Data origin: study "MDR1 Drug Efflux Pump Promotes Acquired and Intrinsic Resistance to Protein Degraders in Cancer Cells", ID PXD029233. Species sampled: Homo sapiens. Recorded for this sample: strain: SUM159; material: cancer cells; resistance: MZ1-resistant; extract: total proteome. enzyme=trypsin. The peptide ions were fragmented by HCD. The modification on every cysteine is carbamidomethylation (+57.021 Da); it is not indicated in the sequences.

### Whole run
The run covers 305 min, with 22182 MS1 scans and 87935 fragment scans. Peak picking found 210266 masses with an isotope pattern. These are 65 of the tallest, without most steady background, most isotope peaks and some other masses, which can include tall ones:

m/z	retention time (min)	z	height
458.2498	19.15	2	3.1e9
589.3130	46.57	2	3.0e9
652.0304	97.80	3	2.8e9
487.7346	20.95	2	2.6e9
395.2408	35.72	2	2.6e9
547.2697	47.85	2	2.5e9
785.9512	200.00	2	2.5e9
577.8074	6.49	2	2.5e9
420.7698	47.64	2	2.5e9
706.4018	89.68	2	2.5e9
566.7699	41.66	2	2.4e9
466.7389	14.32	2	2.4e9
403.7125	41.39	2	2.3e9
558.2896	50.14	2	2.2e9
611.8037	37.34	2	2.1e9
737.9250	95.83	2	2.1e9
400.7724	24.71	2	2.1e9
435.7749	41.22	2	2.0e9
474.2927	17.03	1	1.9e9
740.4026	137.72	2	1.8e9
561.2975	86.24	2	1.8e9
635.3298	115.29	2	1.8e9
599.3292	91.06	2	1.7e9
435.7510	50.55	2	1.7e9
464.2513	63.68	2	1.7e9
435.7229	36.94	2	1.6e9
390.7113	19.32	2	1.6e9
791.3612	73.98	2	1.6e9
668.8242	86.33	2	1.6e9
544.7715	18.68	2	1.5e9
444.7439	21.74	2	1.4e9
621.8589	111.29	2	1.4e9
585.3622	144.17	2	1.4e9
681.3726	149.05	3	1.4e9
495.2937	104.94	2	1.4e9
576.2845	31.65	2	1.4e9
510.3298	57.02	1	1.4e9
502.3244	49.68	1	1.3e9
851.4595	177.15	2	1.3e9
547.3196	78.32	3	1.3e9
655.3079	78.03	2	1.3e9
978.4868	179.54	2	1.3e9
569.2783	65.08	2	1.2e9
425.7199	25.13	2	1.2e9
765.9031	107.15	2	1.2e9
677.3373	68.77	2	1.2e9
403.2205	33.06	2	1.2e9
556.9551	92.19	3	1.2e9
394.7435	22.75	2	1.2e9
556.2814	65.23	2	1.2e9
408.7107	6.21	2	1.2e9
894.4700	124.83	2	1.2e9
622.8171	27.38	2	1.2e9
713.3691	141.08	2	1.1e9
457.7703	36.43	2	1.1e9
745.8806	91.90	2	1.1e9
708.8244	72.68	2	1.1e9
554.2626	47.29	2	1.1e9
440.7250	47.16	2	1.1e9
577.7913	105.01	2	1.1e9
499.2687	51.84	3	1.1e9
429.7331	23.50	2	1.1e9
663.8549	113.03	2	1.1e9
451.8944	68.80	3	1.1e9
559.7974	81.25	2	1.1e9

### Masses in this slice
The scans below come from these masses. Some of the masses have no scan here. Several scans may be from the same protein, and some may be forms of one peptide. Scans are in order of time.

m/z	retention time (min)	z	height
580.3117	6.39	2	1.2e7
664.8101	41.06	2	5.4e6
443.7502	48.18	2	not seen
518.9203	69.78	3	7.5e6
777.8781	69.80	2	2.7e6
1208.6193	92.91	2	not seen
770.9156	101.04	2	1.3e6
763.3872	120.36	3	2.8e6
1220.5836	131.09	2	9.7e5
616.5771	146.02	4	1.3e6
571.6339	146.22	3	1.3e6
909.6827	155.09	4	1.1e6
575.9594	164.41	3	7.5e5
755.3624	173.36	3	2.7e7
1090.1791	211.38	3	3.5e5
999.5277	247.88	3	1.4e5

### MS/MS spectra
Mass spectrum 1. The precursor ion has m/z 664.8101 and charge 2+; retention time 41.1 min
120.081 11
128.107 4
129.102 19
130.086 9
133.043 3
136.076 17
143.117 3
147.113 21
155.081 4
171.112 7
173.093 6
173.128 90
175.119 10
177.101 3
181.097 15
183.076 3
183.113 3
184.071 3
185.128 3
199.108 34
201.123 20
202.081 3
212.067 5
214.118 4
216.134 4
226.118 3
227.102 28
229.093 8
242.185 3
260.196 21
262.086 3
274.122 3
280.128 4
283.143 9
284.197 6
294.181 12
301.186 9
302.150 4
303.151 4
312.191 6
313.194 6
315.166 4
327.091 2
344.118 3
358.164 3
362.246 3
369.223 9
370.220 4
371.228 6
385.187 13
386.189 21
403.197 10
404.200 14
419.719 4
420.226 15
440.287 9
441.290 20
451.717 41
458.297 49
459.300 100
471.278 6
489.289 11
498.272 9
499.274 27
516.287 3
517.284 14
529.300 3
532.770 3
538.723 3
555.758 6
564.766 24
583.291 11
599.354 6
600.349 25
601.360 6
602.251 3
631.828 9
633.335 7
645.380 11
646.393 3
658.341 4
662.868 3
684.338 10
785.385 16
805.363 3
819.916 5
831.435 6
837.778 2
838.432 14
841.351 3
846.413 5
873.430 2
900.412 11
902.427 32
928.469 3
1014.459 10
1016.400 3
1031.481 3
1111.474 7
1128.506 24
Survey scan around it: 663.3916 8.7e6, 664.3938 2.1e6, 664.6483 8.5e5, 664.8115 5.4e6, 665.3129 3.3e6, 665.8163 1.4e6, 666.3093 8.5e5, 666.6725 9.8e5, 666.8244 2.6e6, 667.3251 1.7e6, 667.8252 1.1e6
Fragment annotation: none
Assignment: not identified

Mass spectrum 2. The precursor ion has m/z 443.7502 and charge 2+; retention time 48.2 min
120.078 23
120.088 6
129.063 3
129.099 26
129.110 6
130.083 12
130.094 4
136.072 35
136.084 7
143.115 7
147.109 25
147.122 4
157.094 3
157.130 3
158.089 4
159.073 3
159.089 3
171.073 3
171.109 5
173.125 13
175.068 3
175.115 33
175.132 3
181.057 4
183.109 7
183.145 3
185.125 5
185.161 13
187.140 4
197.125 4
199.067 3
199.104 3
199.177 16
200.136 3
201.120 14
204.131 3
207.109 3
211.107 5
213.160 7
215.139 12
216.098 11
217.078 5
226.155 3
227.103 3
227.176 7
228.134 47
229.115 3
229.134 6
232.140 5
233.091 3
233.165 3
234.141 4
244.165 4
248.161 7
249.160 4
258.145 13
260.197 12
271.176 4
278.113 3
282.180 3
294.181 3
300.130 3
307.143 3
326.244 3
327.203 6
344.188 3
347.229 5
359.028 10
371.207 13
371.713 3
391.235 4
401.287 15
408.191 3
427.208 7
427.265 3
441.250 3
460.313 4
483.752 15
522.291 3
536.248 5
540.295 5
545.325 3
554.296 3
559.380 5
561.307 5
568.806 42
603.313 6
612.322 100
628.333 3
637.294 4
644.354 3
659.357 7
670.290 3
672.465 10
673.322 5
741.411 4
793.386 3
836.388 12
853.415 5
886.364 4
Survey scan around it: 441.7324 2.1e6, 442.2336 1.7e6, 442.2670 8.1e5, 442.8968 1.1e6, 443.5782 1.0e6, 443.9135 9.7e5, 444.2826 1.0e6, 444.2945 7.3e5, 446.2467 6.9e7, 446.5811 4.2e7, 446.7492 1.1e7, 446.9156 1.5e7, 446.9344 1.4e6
Fragment annotation: 545.33 [y4] | 659.36 [y5 +N] | 228.13 [b2 +LN] | 211.11 [b2-NH3] | 200.14 [a2] | 159.09 [immonium W]
Assignment: LNNAIWR (confidence 35%)
Protein: MLX-interacting protein (MLXIP, Q9HAP2) (or a close relative), if the peptide is right

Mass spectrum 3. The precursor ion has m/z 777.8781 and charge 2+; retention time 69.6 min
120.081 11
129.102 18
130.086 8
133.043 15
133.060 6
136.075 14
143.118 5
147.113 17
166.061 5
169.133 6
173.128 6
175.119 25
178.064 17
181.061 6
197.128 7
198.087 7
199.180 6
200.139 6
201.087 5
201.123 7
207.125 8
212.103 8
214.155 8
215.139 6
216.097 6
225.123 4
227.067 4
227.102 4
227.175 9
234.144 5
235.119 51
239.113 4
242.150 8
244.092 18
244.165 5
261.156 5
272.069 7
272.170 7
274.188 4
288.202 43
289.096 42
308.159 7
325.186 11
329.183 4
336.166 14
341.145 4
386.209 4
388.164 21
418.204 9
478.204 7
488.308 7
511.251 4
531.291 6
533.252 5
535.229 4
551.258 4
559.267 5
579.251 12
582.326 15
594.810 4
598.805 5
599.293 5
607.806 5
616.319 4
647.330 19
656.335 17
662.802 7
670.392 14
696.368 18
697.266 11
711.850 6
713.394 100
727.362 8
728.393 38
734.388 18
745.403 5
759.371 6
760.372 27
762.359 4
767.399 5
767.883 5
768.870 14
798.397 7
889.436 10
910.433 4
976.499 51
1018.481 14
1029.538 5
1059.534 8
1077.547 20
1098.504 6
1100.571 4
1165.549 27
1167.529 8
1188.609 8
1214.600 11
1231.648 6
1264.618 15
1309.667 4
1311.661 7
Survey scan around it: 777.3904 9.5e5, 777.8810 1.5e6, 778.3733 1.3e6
Fragment annotation: 175.12 [y1 +R] | 976.50 [y8] | 1077.55 [y9 +T] | 1214.60 [y10 +H] | 607.81 [y10²⁺] | 1311.66 [y11 +P] | 656.34 [y11²⁺] | 244.09 [b2 +DQ] | 341.15 [b3 +P] | 478.20 [b4 +H] | 579.25 [b5 +T] | 1059.53 [y9-H2O] | 598.81 [y10-H2O²⁺] | 599.29 [y10-NH3²⁺] | 647.33 [y11-H2O²⁺] | 711.85 [y12-NH3²⁺] | 227.07 [b2-NH3] | 216.10 [a2] | 551.26 [a5] | 768.87 [p-H2O²⁺] | 336.17 [int PHT] | 136.08 [immonium Y]
Assignment: DQPHTPAWNAVYR (confidence 90%)
Protein: Cadherin-2 (CDH2, P19022)
Looks chimeric with: CQVFEETQIGGER, charge 2, m/z 776.86; its peaks: 289.10 [b2] | 388.16 [b3] | 418.20 [y4] | 531.29 [y5] | 535.23 [b4] | 889.44 [y8] | 1018.48 [y9] | 1165.55 [y10] | 1264.62 [y11]

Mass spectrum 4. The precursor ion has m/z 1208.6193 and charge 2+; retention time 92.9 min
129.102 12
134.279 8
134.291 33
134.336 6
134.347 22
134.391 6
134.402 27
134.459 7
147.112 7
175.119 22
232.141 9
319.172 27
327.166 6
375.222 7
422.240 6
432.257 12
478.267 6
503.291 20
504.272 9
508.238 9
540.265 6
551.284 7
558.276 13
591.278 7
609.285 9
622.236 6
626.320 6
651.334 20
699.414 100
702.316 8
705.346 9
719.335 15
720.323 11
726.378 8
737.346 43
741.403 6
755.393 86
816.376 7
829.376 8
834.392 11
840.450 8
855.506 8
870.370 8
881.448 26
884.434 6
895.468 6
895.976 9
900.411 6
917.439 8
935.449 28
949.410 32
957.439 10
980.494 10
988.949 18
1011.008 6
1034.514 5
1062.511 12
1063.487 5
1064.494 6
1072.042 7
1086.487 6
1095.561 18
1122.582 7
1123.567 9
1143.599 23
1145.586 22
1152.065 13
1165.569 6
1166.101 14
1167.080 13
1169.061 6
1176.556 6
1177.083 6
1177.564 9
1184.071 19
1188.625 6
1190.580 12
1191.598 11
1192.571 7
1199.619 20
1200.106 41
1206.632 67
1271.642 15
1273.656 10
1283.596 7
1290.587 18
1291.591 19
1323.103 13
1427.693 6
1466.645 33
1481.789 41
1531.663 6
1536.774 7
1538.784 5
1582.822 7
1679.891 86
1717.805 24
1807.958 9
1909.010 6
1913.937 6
Fragment annotation: 175.12 [y1 +R] | 232.14 [y2 +G] | 319.17 [y3 +S] | 432.26 [y4 +L] | 503.29 [y5 +A] | 699.41 [y7 +PV] | 855.51 [y9 +GV] | 1143.60 [y11 +CQ] | 1271.64 [y12 +Q] | 1481.79 [y14 +PI] | 741.40 [y14²⁺] | 1582.82 [y15 +T] | 1679.89 [y16 +P] | 840.45 [y16²⁺] | 1807.96 [y17 +Q] | 1909.01 [y18 +T] | 508.24 [b4] | 609.29 [b5 +T] | 737.35 [b6 +Q] | 834.39 [b7 +P] | 935.45 [b8 +T] | 1145.59 [b10 +PI] | 1273.66 [b11 +Q] | 1717.81 [b15] | 1913.94 [b17 +PV] | 895.47 [y17-H2O²⁺] | 895.98 [y17-NH3²⁺] | 327.17 [b3-H2O] | 591.28 [b5-H2O] | 719.34 [b6-H2O] | 720.32 [b6-NH3] | 816.38 [b7-H2O] | 917.44 [b8-H2O] | 1199.62 [p-H2O²⁺] | 1200.11 [p-NH3²⁺]
Assignment: KSEYTQPTPIQCQGVPVALSGR (confidence 99%)
Protein: ATP-dependent RNA helicase DDX42 (DDX42, Q86XP3)

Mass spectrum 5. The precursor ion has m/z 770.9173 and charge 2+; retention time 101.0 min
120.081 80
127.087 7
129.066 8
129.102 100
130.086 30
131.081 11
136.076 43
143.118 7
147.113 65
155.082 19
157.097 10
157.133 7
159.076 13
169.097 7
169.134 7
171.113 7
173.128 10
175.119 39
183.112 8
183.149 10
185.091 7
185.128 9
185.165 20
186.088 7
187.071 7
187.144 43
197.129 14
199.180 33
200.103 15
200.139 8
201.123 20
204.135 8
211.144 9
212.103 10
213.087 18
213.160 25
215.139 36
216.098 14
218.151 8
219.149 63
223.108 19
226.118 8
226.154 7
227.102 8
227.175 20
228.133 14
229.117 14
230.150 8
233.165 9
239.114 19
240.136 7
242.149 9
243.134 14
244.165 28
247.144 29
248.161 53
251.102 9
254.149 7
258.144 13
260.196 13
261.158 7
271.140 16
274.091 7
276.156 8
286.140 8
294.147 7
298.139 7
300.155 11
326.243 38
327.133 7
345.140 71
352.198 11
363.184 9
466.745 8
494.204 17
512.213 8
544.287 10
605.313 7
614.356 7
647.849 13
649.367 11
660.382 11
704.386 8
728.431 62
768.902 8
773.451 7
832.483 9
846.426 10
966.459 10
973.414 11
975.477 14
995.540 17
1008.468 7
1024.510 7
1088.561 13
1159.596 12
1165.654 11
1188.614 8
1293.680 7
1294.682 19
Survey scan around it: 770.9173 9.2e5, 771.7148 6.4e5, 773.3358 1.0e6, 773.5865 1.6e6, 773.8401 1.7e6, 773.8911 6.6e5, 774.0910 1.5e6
Fragment annotation: 147.11 [y1 +K] | 248.16 [y2 +T] | 363.18 [y3 +D] | 605.31 [y5 +EL] | 704.39 [y6 +V] | 832.48 [y7 +K] | 995.54 [y8 +Y] | 1165.65 [y10 +GL] | 1294.68 [y11 +E] | 647.85 [y11²⁺] | 247.14 [b2 +FV] | 1293.68 [b11] | 129.10 [y1-H2O] | 130.09 [y1-NH3] | 230.15 [y2-H2O] | 219.15 [a2] | 286.14 [int VEG] | 300.16 [int EGL] | 120.08 [immonium F] | 136.08 [immonium Y]
Assignment: FVEGLYKVELDTK (confidence 70%) / FVEGIYKVEIDTK (confidence 30%)
Leucine and isoleucine cannot be told apart here.
Protein: Transthyretin (TTR, O46375, Bos taurus), a common contaminant

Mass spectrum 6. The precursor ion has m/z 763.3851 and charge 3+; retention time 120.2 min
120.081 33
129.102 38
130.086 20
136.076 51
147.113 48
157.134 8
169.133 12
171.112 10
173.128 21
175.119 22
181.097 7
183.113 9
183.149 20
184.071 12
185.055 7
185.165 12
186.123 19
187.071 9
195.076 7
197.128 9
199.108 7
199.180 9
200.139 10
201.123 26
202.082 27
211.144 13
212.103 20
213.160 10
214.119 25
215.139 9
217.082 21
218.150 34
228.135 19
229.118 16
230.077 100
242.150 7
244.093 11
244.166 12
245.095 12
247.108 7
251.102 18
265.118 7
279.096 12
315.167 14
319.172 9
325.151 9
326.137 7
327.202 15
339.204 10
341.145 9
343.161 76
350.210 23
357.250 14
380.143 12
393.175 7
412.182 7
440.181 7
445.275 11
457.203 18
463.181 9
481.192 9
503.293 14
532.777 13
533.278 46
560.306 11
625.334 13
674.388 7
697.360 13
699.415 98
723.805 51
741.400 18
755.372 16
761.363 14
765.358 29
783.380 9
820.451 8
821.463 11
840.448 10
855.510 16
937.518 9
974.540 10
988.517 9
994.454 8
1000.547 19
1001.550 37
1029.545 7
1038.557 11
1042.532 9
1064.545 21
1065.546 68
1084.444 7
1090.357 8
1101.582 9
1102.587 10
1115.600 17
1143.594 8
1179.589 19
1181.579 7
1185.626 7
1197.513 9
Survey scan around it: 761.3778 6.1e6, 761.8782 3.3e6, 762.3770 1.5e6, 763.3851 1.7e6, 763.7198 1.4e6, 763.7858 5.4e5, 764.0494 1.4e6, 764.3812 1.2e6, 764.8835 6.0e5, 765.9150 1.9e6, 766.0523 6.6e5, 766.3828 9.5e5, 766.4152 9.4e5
Relative to scan 4, the neutral mass is about 128.09 Da lighter. Recurring here: scan 4's y1, y3, y5, y7, y9, y11, y14²⁺ and y16²⁺. Shifted by that mass: scan 4's b4 to 380.14 (b3 here), b5 to 481.19 (b4 here).
Fragment annotation: 175.12 [y1 +R] | 319.17 [y3 +SG] | 503.29 [y5 +AL] | 699.42 [y7 +PV] | 350.21 [y7²⁺] | 855.51 [y9 +GV] | 1143.59 [y11 +CQ] | 741.40 [y14²⁺ +PIQ] | 840.45 [y16²⁺ +PT] | 217.08 [b2 +SE] | 380.14 [b3 +Y] | 481.19 [b4 +T] | 463.18 [b4-H2O] | 136.08 [immonium Y]
Assignment: SEYTQPTPIQCQGVPVALSGR (confidence 99%)
Protein: ATP-dependent RNA helicase DDX42 (DDX42, Q86XP3)

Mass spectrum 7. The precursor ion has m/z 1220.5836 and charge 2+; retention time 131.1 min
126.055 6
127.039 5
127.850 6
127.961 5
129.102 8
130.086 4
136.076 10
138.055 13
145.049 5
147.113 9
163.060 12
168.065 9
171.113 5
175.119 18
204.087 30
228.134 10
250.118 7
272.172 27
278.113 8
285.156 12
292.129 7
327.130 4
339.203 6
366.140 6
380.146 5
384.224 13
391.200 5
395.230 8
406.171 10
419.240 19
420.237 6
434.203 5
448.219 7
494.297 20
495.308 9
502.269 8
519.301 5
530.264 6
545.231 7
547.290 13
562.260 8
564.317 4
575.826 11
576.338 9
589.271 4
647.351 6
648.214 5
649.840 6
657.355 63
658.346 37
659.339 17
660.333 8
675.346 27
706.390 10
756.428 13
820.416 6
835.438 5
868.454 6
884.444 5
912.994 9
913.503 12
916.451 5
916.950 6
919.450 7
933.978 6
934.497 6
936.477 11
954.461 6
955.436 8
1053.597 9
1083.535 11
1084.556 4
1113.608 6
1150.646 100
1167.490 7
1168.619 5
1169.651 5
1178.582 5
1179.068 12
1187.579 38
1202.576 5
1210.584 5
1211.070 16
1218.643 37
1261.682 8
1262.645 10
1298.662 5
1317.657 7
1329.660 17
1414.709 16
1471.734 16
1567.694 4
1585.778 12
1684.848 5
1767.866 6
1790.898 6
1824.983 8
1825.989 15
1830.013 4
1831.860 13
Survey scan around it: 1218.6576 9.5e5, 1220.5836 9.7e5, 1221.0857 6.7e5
Fragment annotation: 175.12 [y1 +R] | 272.17 [y2 +P] | 419.24 [y3 +F] | 706.39 [y6 +STV] | 835.44 [y7 +E] | 936.48 [y8 +T] | 1083.54 [y9 +F] | 1317.66 [y11 +PH] | 659.34 [y11²⁺] | 1414.71 [y12 +P] | 1471.73 [y13 +G] | 1585.78 [y14 +N] | 1684.85 [y15 +V] | 1831.86 [y16 +M(ox)] | 916.45 [y16²⁺] | 919.45 [y8-NH3] | 884.44 [y16-CH4SO²⁺] | 1187.58 [p-CH4SO²⁺] | 1210.58 [p-H2O²⁺] | 1211.07 [p-NH3²⁺] | 136.08 [immonium Y] | 916.95 [y16²⁺ iso1]
Assignment: GSEGLYM(ox)VNGPPHFTESTVFPR as its M+2 isotope (confidence 99%)
Protein: Eukaryotic translation initiation factor 2A (EIF2A, Q9BY44)

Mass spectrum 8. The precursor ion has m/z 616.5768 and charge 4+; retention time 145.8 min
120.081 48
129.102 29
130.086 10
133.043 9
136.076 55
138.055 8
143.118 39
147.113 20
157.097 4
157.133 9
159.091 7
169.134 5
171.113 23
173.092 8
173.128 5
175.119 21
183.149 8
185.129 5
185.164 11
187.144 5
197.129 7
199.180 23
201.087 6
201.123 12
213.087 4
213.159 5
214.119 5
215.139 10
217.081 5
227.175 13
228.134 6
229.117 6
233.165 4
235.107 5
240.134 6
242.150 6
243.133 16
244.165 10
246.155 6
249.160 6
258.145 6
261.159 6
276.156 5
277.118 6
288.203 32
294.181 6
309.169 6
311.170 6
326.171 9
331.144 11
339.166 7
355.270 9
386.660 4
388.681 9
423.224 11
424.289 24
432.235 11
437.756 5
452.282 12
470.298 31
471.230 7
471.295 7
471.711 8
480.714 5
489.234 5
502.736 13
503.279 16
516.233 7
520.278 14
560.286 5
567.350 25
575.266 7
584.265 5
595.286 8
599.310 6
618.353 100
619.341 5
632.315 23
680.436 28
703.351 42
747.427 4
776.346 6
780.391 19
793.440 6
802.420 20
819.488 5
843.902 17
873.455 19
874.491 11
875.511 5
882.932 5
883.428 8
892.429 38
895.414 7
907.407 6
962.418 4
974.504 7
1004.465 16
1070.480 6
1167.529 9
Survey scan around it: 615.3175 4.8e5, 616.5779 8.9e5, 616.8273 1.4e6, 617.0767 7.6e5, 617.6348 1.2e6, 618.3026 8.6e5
Fragment annotation: 147.11 [y1 +K] | 276.16 [y2 +E] | 423.22 [y3 +F] | 520.28 [y4 +P] | 309.17 [y5²⁺ +P] | 780.39 [y6 +Y] | 895.41 [y7 +D] | 843.90 [y14²⁺] | 892.43 [y15²⁺ +P] | 595.29 [y15³⁺] | 355.27 [b3 +KII] | 470.30 [b4 +D] | 567.35 [b5 +P] | 680.44 [b6 +L] | 129.10 [y1-H2O] | 130.09 [y1-NH3] | 258.15 [y2-H2O] | 883.43 [y15-H2O²⁺] | 169.13 [b3-H2O²⁺] | 452.28 [b4-H2O] | 326.17 [int IDP] | 489.23 [int IDYP] | 560.29 [int PPIDH] | 120.08 [immonium F] | 136.08 [immonium Y]
Assignment: KIIDPLPPIDHSEIDYPPFEK (confidence 99%)
Protein: ATP-dependent RNA helicase DDX42 (DDX42, Q86XP3)

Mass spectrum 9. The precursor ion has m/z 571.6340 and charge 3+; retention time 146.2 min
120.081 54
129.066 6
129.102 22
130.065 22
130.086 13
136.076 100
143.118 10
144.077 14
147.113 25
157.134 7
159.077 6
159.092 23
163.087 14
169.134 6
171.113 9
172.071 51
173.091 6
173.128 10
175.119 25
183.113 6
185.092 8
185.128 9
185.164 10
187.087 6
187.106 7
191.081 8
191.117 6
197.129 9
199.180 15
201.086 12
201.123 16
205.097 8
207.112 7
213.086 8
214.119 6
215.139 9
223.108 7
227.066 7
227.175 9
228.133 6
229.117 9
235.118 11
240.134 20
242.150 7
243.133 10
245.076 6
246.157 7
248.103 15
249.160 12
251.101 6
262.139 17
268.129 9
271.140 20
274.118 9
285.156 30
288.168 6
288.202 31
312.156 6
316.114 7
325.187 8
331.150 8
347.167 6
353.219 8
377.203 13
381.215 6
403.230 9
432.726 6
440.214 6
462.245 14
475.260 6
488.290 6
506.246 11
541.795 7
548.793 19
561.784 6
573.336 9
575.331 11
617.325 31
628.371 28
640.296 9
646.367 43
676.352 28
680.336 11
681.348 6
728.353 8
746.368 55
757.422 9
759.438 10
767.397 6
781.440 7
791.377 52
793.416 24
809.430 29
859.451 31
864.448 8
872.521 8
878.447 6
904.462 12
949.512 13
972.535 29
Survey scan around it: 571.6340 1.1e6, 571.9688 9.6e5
Fragment annotation: 147.11 [y1 +K] | 377.20 [y3 +TE] | 506.25 [y4 +E] | 676.35 [y6 +GL] | 791.38 [y7 +D] | 904.46 [y8 +I] | 235.12 [b2 +HP] | 462.25 [b4 +NI] | 575.33 [b5 +L] | 288.17 [b5²⁺] | 646.37 [b6 +A] | 809.43 [b7 +Y] | 129.10 [y1-H2O] | 130.09 [y1-NH3] | 617.33 [y11-H2O²⁺] | 331.15 [b3-H2O] | 781.44 [a7] | 325.19 [int PNI] | 136.08 [immonium Y]
Assignment: HPNILAYIDGLETEK (confidence 99%)
Protein: N-terminal kinase-like protein (SCYL1, Q96KG9)

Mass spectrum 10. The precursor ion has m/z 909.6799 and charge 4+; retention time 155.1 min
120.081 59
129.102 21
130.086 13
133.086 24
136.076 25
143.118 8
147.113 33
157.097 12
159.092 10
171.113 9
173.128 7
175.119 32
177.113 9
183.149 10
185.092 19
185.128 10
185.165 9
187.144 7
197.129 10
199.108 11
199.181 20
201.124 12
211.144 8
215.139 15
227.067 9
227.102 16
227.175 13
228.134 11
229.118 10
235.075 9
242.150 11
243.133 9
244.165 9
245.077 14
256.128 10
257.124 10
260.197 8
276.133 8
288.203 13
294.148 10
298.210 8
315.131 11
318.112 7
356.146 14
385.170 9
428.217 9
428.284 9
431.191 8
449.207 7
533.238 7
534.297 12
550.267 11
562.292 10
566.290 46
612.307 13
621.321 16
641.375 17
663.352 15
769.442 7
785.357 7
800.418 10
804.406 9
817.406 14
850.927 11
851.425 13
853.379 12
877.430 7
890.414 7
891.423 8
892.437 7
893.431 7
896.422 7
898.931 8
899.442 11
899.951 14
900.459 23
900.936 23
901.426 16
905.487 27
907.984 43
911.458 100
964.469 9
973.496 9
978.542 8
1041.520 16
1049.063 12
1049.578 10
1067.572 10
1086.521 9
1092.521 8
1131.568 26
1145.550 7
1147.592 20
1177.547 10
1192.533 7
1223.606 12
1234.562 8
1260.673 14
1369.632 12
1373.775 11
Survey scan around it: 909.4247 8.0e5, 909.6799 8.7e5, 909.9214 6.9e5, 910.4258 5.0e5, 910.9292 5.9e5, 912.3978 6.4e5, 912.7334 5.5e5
Fragment annotation: 147.11 [y1 +K] | 294.15 [y2 +M(ox)] | 550.27 [y4 +QQ] | 663.35 [y5 +L] | 905.49 [y7 +EL] | 1131.57 [y9 +PE] | 566.29 [y9²⁺] | 245.08 [b2 +ED] | 129.10 [y1-H2O] | 130.09 [y1-NH3] | 533.24 [y4-NH3] | 1067.57 [y9-CH4SO] | 227.07 [b2-H2O] | 1192.53 [b23-NH3²⁺] | 120.08 [immonium F]
Assignment: EDSPSESTGNGPPHLAHPNLDTFTPEELLQQM(ox)K as its M+3 isotope (confidence 30%) / EDSPSESTGN(deam)GPPHLAHPNLDTFTPEELLQQM(ox)K as its M+2 isotope (confidence 25%)
The 1 Da shift has two readings: isotope or deamidation.
Protein: Optineurin (OPTN, Q96CV9), if the peptide is right

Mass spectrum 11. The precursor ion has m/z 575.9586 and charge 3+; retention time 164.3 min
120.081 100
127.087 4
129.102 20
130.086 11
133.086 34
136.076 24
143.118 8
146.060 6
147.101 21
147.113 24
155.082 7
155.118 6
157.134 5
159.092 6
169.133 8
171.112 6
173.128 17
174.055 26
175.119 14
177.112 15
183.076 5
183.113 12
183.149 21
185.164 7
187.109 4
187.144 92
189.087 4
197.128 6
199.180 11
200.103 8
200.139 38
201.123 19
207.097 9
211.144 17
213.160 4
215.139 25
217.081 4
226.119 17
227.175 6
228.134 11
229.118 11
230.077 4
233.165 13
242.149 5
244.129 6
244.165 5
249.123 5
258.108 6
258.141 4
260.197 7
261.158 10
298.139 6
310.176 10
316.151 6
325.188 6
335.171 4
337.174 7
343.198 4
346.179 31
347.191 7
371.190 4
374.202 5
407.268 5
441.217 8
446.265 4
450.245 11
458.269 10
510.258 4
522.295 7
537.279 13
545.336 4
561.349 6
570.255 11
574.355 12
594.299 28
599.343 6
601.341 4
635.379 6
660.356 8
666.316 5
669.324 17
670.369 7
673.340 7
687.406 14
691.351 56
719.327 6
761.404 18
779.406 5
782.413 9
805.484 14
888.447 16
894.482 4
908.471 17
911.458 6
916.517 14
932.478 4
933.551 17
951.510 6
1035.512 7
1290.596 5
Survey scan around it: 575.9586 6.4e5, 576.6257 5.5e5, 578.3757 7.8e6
Fragment annotation: 175.12 [y1 +R] | 450.25 [y4 +GAF] | 537.28 [y5 +S] | 594.30 [y6 +G] | 691.35 [y7 +P] | 346.18 [y7²⁺] | 599.34 [b5] | 888.45 [b7 +AW(diox)] | 1035.51 [b8 +F] | 673.34 [y7-H2O] | 337.17 [y7-H2O²⁺] | 120.08 [immonium F] | 159.09 [immonium W]
Assignment: KLDLEAW(diox)FPGSGAFR (confidence 90%)
Protein: Serine--tRNA ligase, cytoplasmic (SARS1, P49591)

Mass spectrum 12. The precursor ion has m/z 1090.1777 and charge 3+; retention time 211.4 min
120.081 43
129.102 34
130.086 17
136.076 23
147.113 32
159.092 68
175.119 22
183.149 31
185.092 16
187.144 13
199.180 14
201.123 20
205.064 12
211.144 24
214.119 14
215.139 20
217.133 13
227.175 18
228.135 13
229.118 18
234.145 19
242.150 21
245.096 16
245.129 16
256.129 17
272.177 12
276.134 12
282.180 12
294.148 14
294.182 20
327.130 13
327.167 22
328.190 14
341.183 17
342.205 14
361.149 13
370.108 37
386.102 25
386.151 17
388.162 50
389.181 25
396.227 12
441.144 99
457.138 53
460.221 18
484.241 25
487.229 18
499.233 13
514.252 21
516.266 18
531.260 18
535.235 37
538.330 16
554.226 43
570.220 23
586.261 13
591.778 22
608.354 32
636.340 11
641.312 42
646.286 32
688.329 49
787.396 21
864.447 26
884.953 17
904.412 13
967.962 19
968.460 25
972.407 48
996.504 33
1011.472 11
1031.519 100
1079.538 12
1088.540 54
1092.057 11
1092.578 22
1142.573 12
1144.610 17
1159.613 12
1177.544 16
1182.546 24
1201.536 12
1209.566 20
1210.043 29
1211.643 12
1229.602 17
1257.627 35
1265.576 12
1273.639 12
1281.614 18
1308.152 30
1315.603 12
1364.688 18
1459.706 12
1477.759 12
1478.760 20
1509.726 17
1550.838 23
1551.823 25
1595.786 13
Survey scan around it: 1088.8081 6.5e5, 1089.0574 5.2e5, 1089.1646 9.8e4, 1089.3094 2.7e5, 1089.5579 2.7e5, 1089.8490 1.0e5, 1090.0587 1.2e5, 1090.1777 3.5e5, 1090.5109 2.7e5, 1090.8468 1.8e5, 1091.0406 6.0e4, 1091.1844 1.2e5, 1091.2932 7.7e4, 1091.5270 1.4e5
Fragment annotation: 147.11 [y1 +K] | 234.15 [y2 +S] | 484.24 [y4 +SY] | 688.33 [y6 +GF] | 787.40 [y7 +V] | 1031.52 [y9 +PF] | 516.27 [y9²⁺] | 1144.61 [y10 +L] | 1273.64 [y11 +E] | 1459.71 [y13 +GE] | 967.96 [y18²⁺] | 1011.47 [y19²⁺ +S] | 388.16 [b3 +NSW] | 487.23 [b4 +V] | 129.10 [y1-H2O] | 130.09 [y1-NH3] | 386.15 [int PCQ] | 389.18 [int PSGF] | 460.22 [int SWVS] | 499.23 [int PCQL] | 586.26 [int PCQLS] | 120.08 [immonium F] | 136.08 [immonium Y] | 159.09 [immonium W] | 968.46 [y18²⁺ iso1]
Assignment: NSWVSSSPCQLSPSGFSGEELPFVGFSYSK as its M+1 isotope (confidence 90%)
Protein: Citron Rho-interacting kinase (CIT, O14578)

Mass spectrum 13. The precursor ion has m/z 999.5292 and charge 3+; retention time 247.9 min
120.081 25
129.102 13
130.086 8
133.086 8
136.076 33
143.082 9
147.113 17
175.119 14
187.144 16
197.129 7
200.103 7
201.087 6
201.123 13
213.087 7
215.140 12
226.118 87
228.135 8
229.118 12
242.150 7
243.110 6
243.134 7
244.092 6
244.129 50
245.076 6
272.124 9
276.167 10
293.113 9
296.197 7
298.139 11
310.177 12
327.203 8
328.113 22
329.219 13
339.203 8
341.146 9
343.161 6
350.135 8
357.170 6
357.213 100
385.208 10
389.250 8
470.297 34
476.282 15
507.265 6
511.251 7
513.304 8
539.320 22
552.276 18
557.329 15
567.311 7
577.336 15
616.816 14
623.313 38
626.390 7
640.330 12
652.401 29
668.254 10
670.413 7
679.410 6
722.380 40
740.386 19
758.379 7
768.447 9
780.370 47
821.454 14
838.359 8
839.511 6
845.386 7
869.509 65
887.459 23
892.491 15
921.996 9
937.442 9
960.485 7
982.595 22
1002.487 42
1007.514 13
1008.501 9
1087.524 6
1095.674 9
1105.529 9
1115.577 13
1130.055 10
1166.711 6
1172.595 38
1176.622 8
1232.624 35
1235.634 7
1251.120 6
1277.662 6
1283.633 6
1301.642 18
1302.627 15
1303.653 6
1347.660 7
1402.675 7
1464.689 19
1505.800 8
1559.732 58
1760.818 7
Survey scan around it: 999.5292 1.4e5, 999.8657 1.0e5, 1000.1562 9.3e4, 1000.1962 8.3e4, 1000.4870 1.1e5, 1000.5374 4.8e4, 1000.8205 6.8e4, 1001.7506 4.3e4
Fragment annotation: 147.11 [y1 +K] | 310.18 [y2 +Y] | 552.28 [y4 +NQ] | 623.31 [y5 +A] | 722.38 [y6 +V] | 821.45 [y7 +V] | 892.49 [y8 +A] | 1007.51 [y9 +D] | 1232.62 [y11 +PQ] | 616.82 [y11²⁺] | 1347.66 [y12 +D] | 1559.73 [y14 +PD] | 780.37 [y14²⁺] | 244.13 [b2 +(carb)-TV] | 357.21 [b3 +L] | 470.30 [b4 +L] | 557.33 [b5 +S] | 670.41 [b6 +L] | 869.51 [b8 +QA] | 982.60 [b9 +L] | 1095.67 [b10 +L] | 1166.71 [b11 +A] | 129.10 [y1-H2O] | 130.09 [y1-NH3] | 226.12 [b2-H2O] | 339.20 [b3-H2O] | 539.32 [b5-H2O] | 652.40 [b6-H2O] | 329.22 [a3] | 143.08 [int AA] | 200.10 [int QA] | 201.09 [int AE] | 201.12 [int LS] | 213.09 [int PD] | 242.15 [int LQ] | 243.11 [int NQ] | 244.09 [int QD] | 272.12 [int AAE] | 298.14 [int AEP] | 327.20 [int LAAA] | 328.11 [int PDD] | 341.15 [int DPQ] | 343.16 [int AAAE] | 385.21 [int DAVV] | 511.25 [int PQDAV] | 668.25 [int PDDPQD] | 136.08 [immonium Y]
Assignment: (carb)-TVLLSLQALLAAAEPDDPQDAVVANQYK (confidence 90%)
Protein: Ubiquitin-conjugating enzyme E2 K (UBE2K, P61086)

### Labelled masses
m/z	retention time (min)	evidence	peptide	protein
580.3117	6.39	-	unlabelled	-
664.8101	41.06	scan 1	unlabelled	-
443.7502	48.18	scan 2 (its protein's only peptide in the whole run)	LNNAIWR (only a guess)	MLXIP (or a close relative), if the peptide is right (rests on one peptide)
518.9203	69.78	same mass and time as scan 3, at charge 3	DQPHTPAWNAVYR	CDH2
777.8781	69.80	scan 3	DQPHTPAWNAVYR	CDH2
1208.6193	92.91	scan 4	KSEYTQPTPIQCQGVPVALSGR	DDX42
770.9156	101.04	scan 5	FVEGLYKVELDTK (I or L uncertain)	TTR of Bos taurus, a contaminant
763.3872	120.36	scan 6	SEYTQPTPIQCQGVPVALSGR	DDX42
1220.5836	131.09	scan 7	GSEGLYM(ox)VNGPPHFTESTVFPR as its M+2 isotope	EIF2A
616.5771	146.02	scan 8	KIIDPLPPIDHSEIDYPPFEK	DDX42
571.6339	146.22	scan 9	HPNILAYIDGLETEK	SCYL1
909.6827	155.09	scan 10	EDSPSESTGNGPPHLAHPNLDTFTPEELLQQM(ox)K as its M+3 isotope (only a guess)	OPTN, if the peptide is right
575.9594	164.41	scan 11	KLDLEAW(diox)FPGSGAFR	SARS1
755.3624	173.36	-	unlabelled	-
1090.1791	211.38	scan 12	NSWVSSSPCQLSPSGFSGEELPFVGFSYSK as its M+1 isotope	CIT
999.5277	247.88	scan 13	(carb)-TVLLSLQALLAAAEPDDPQDAVVANQYK	UBE2K

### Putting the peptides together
- Scans 4, 6 and 8: 3 peptides of ATP-dependent RNA helicase DDX42 (DDX42, Q86XP3). These scans cover residues 195-215 and 270-291 of its 938 residues.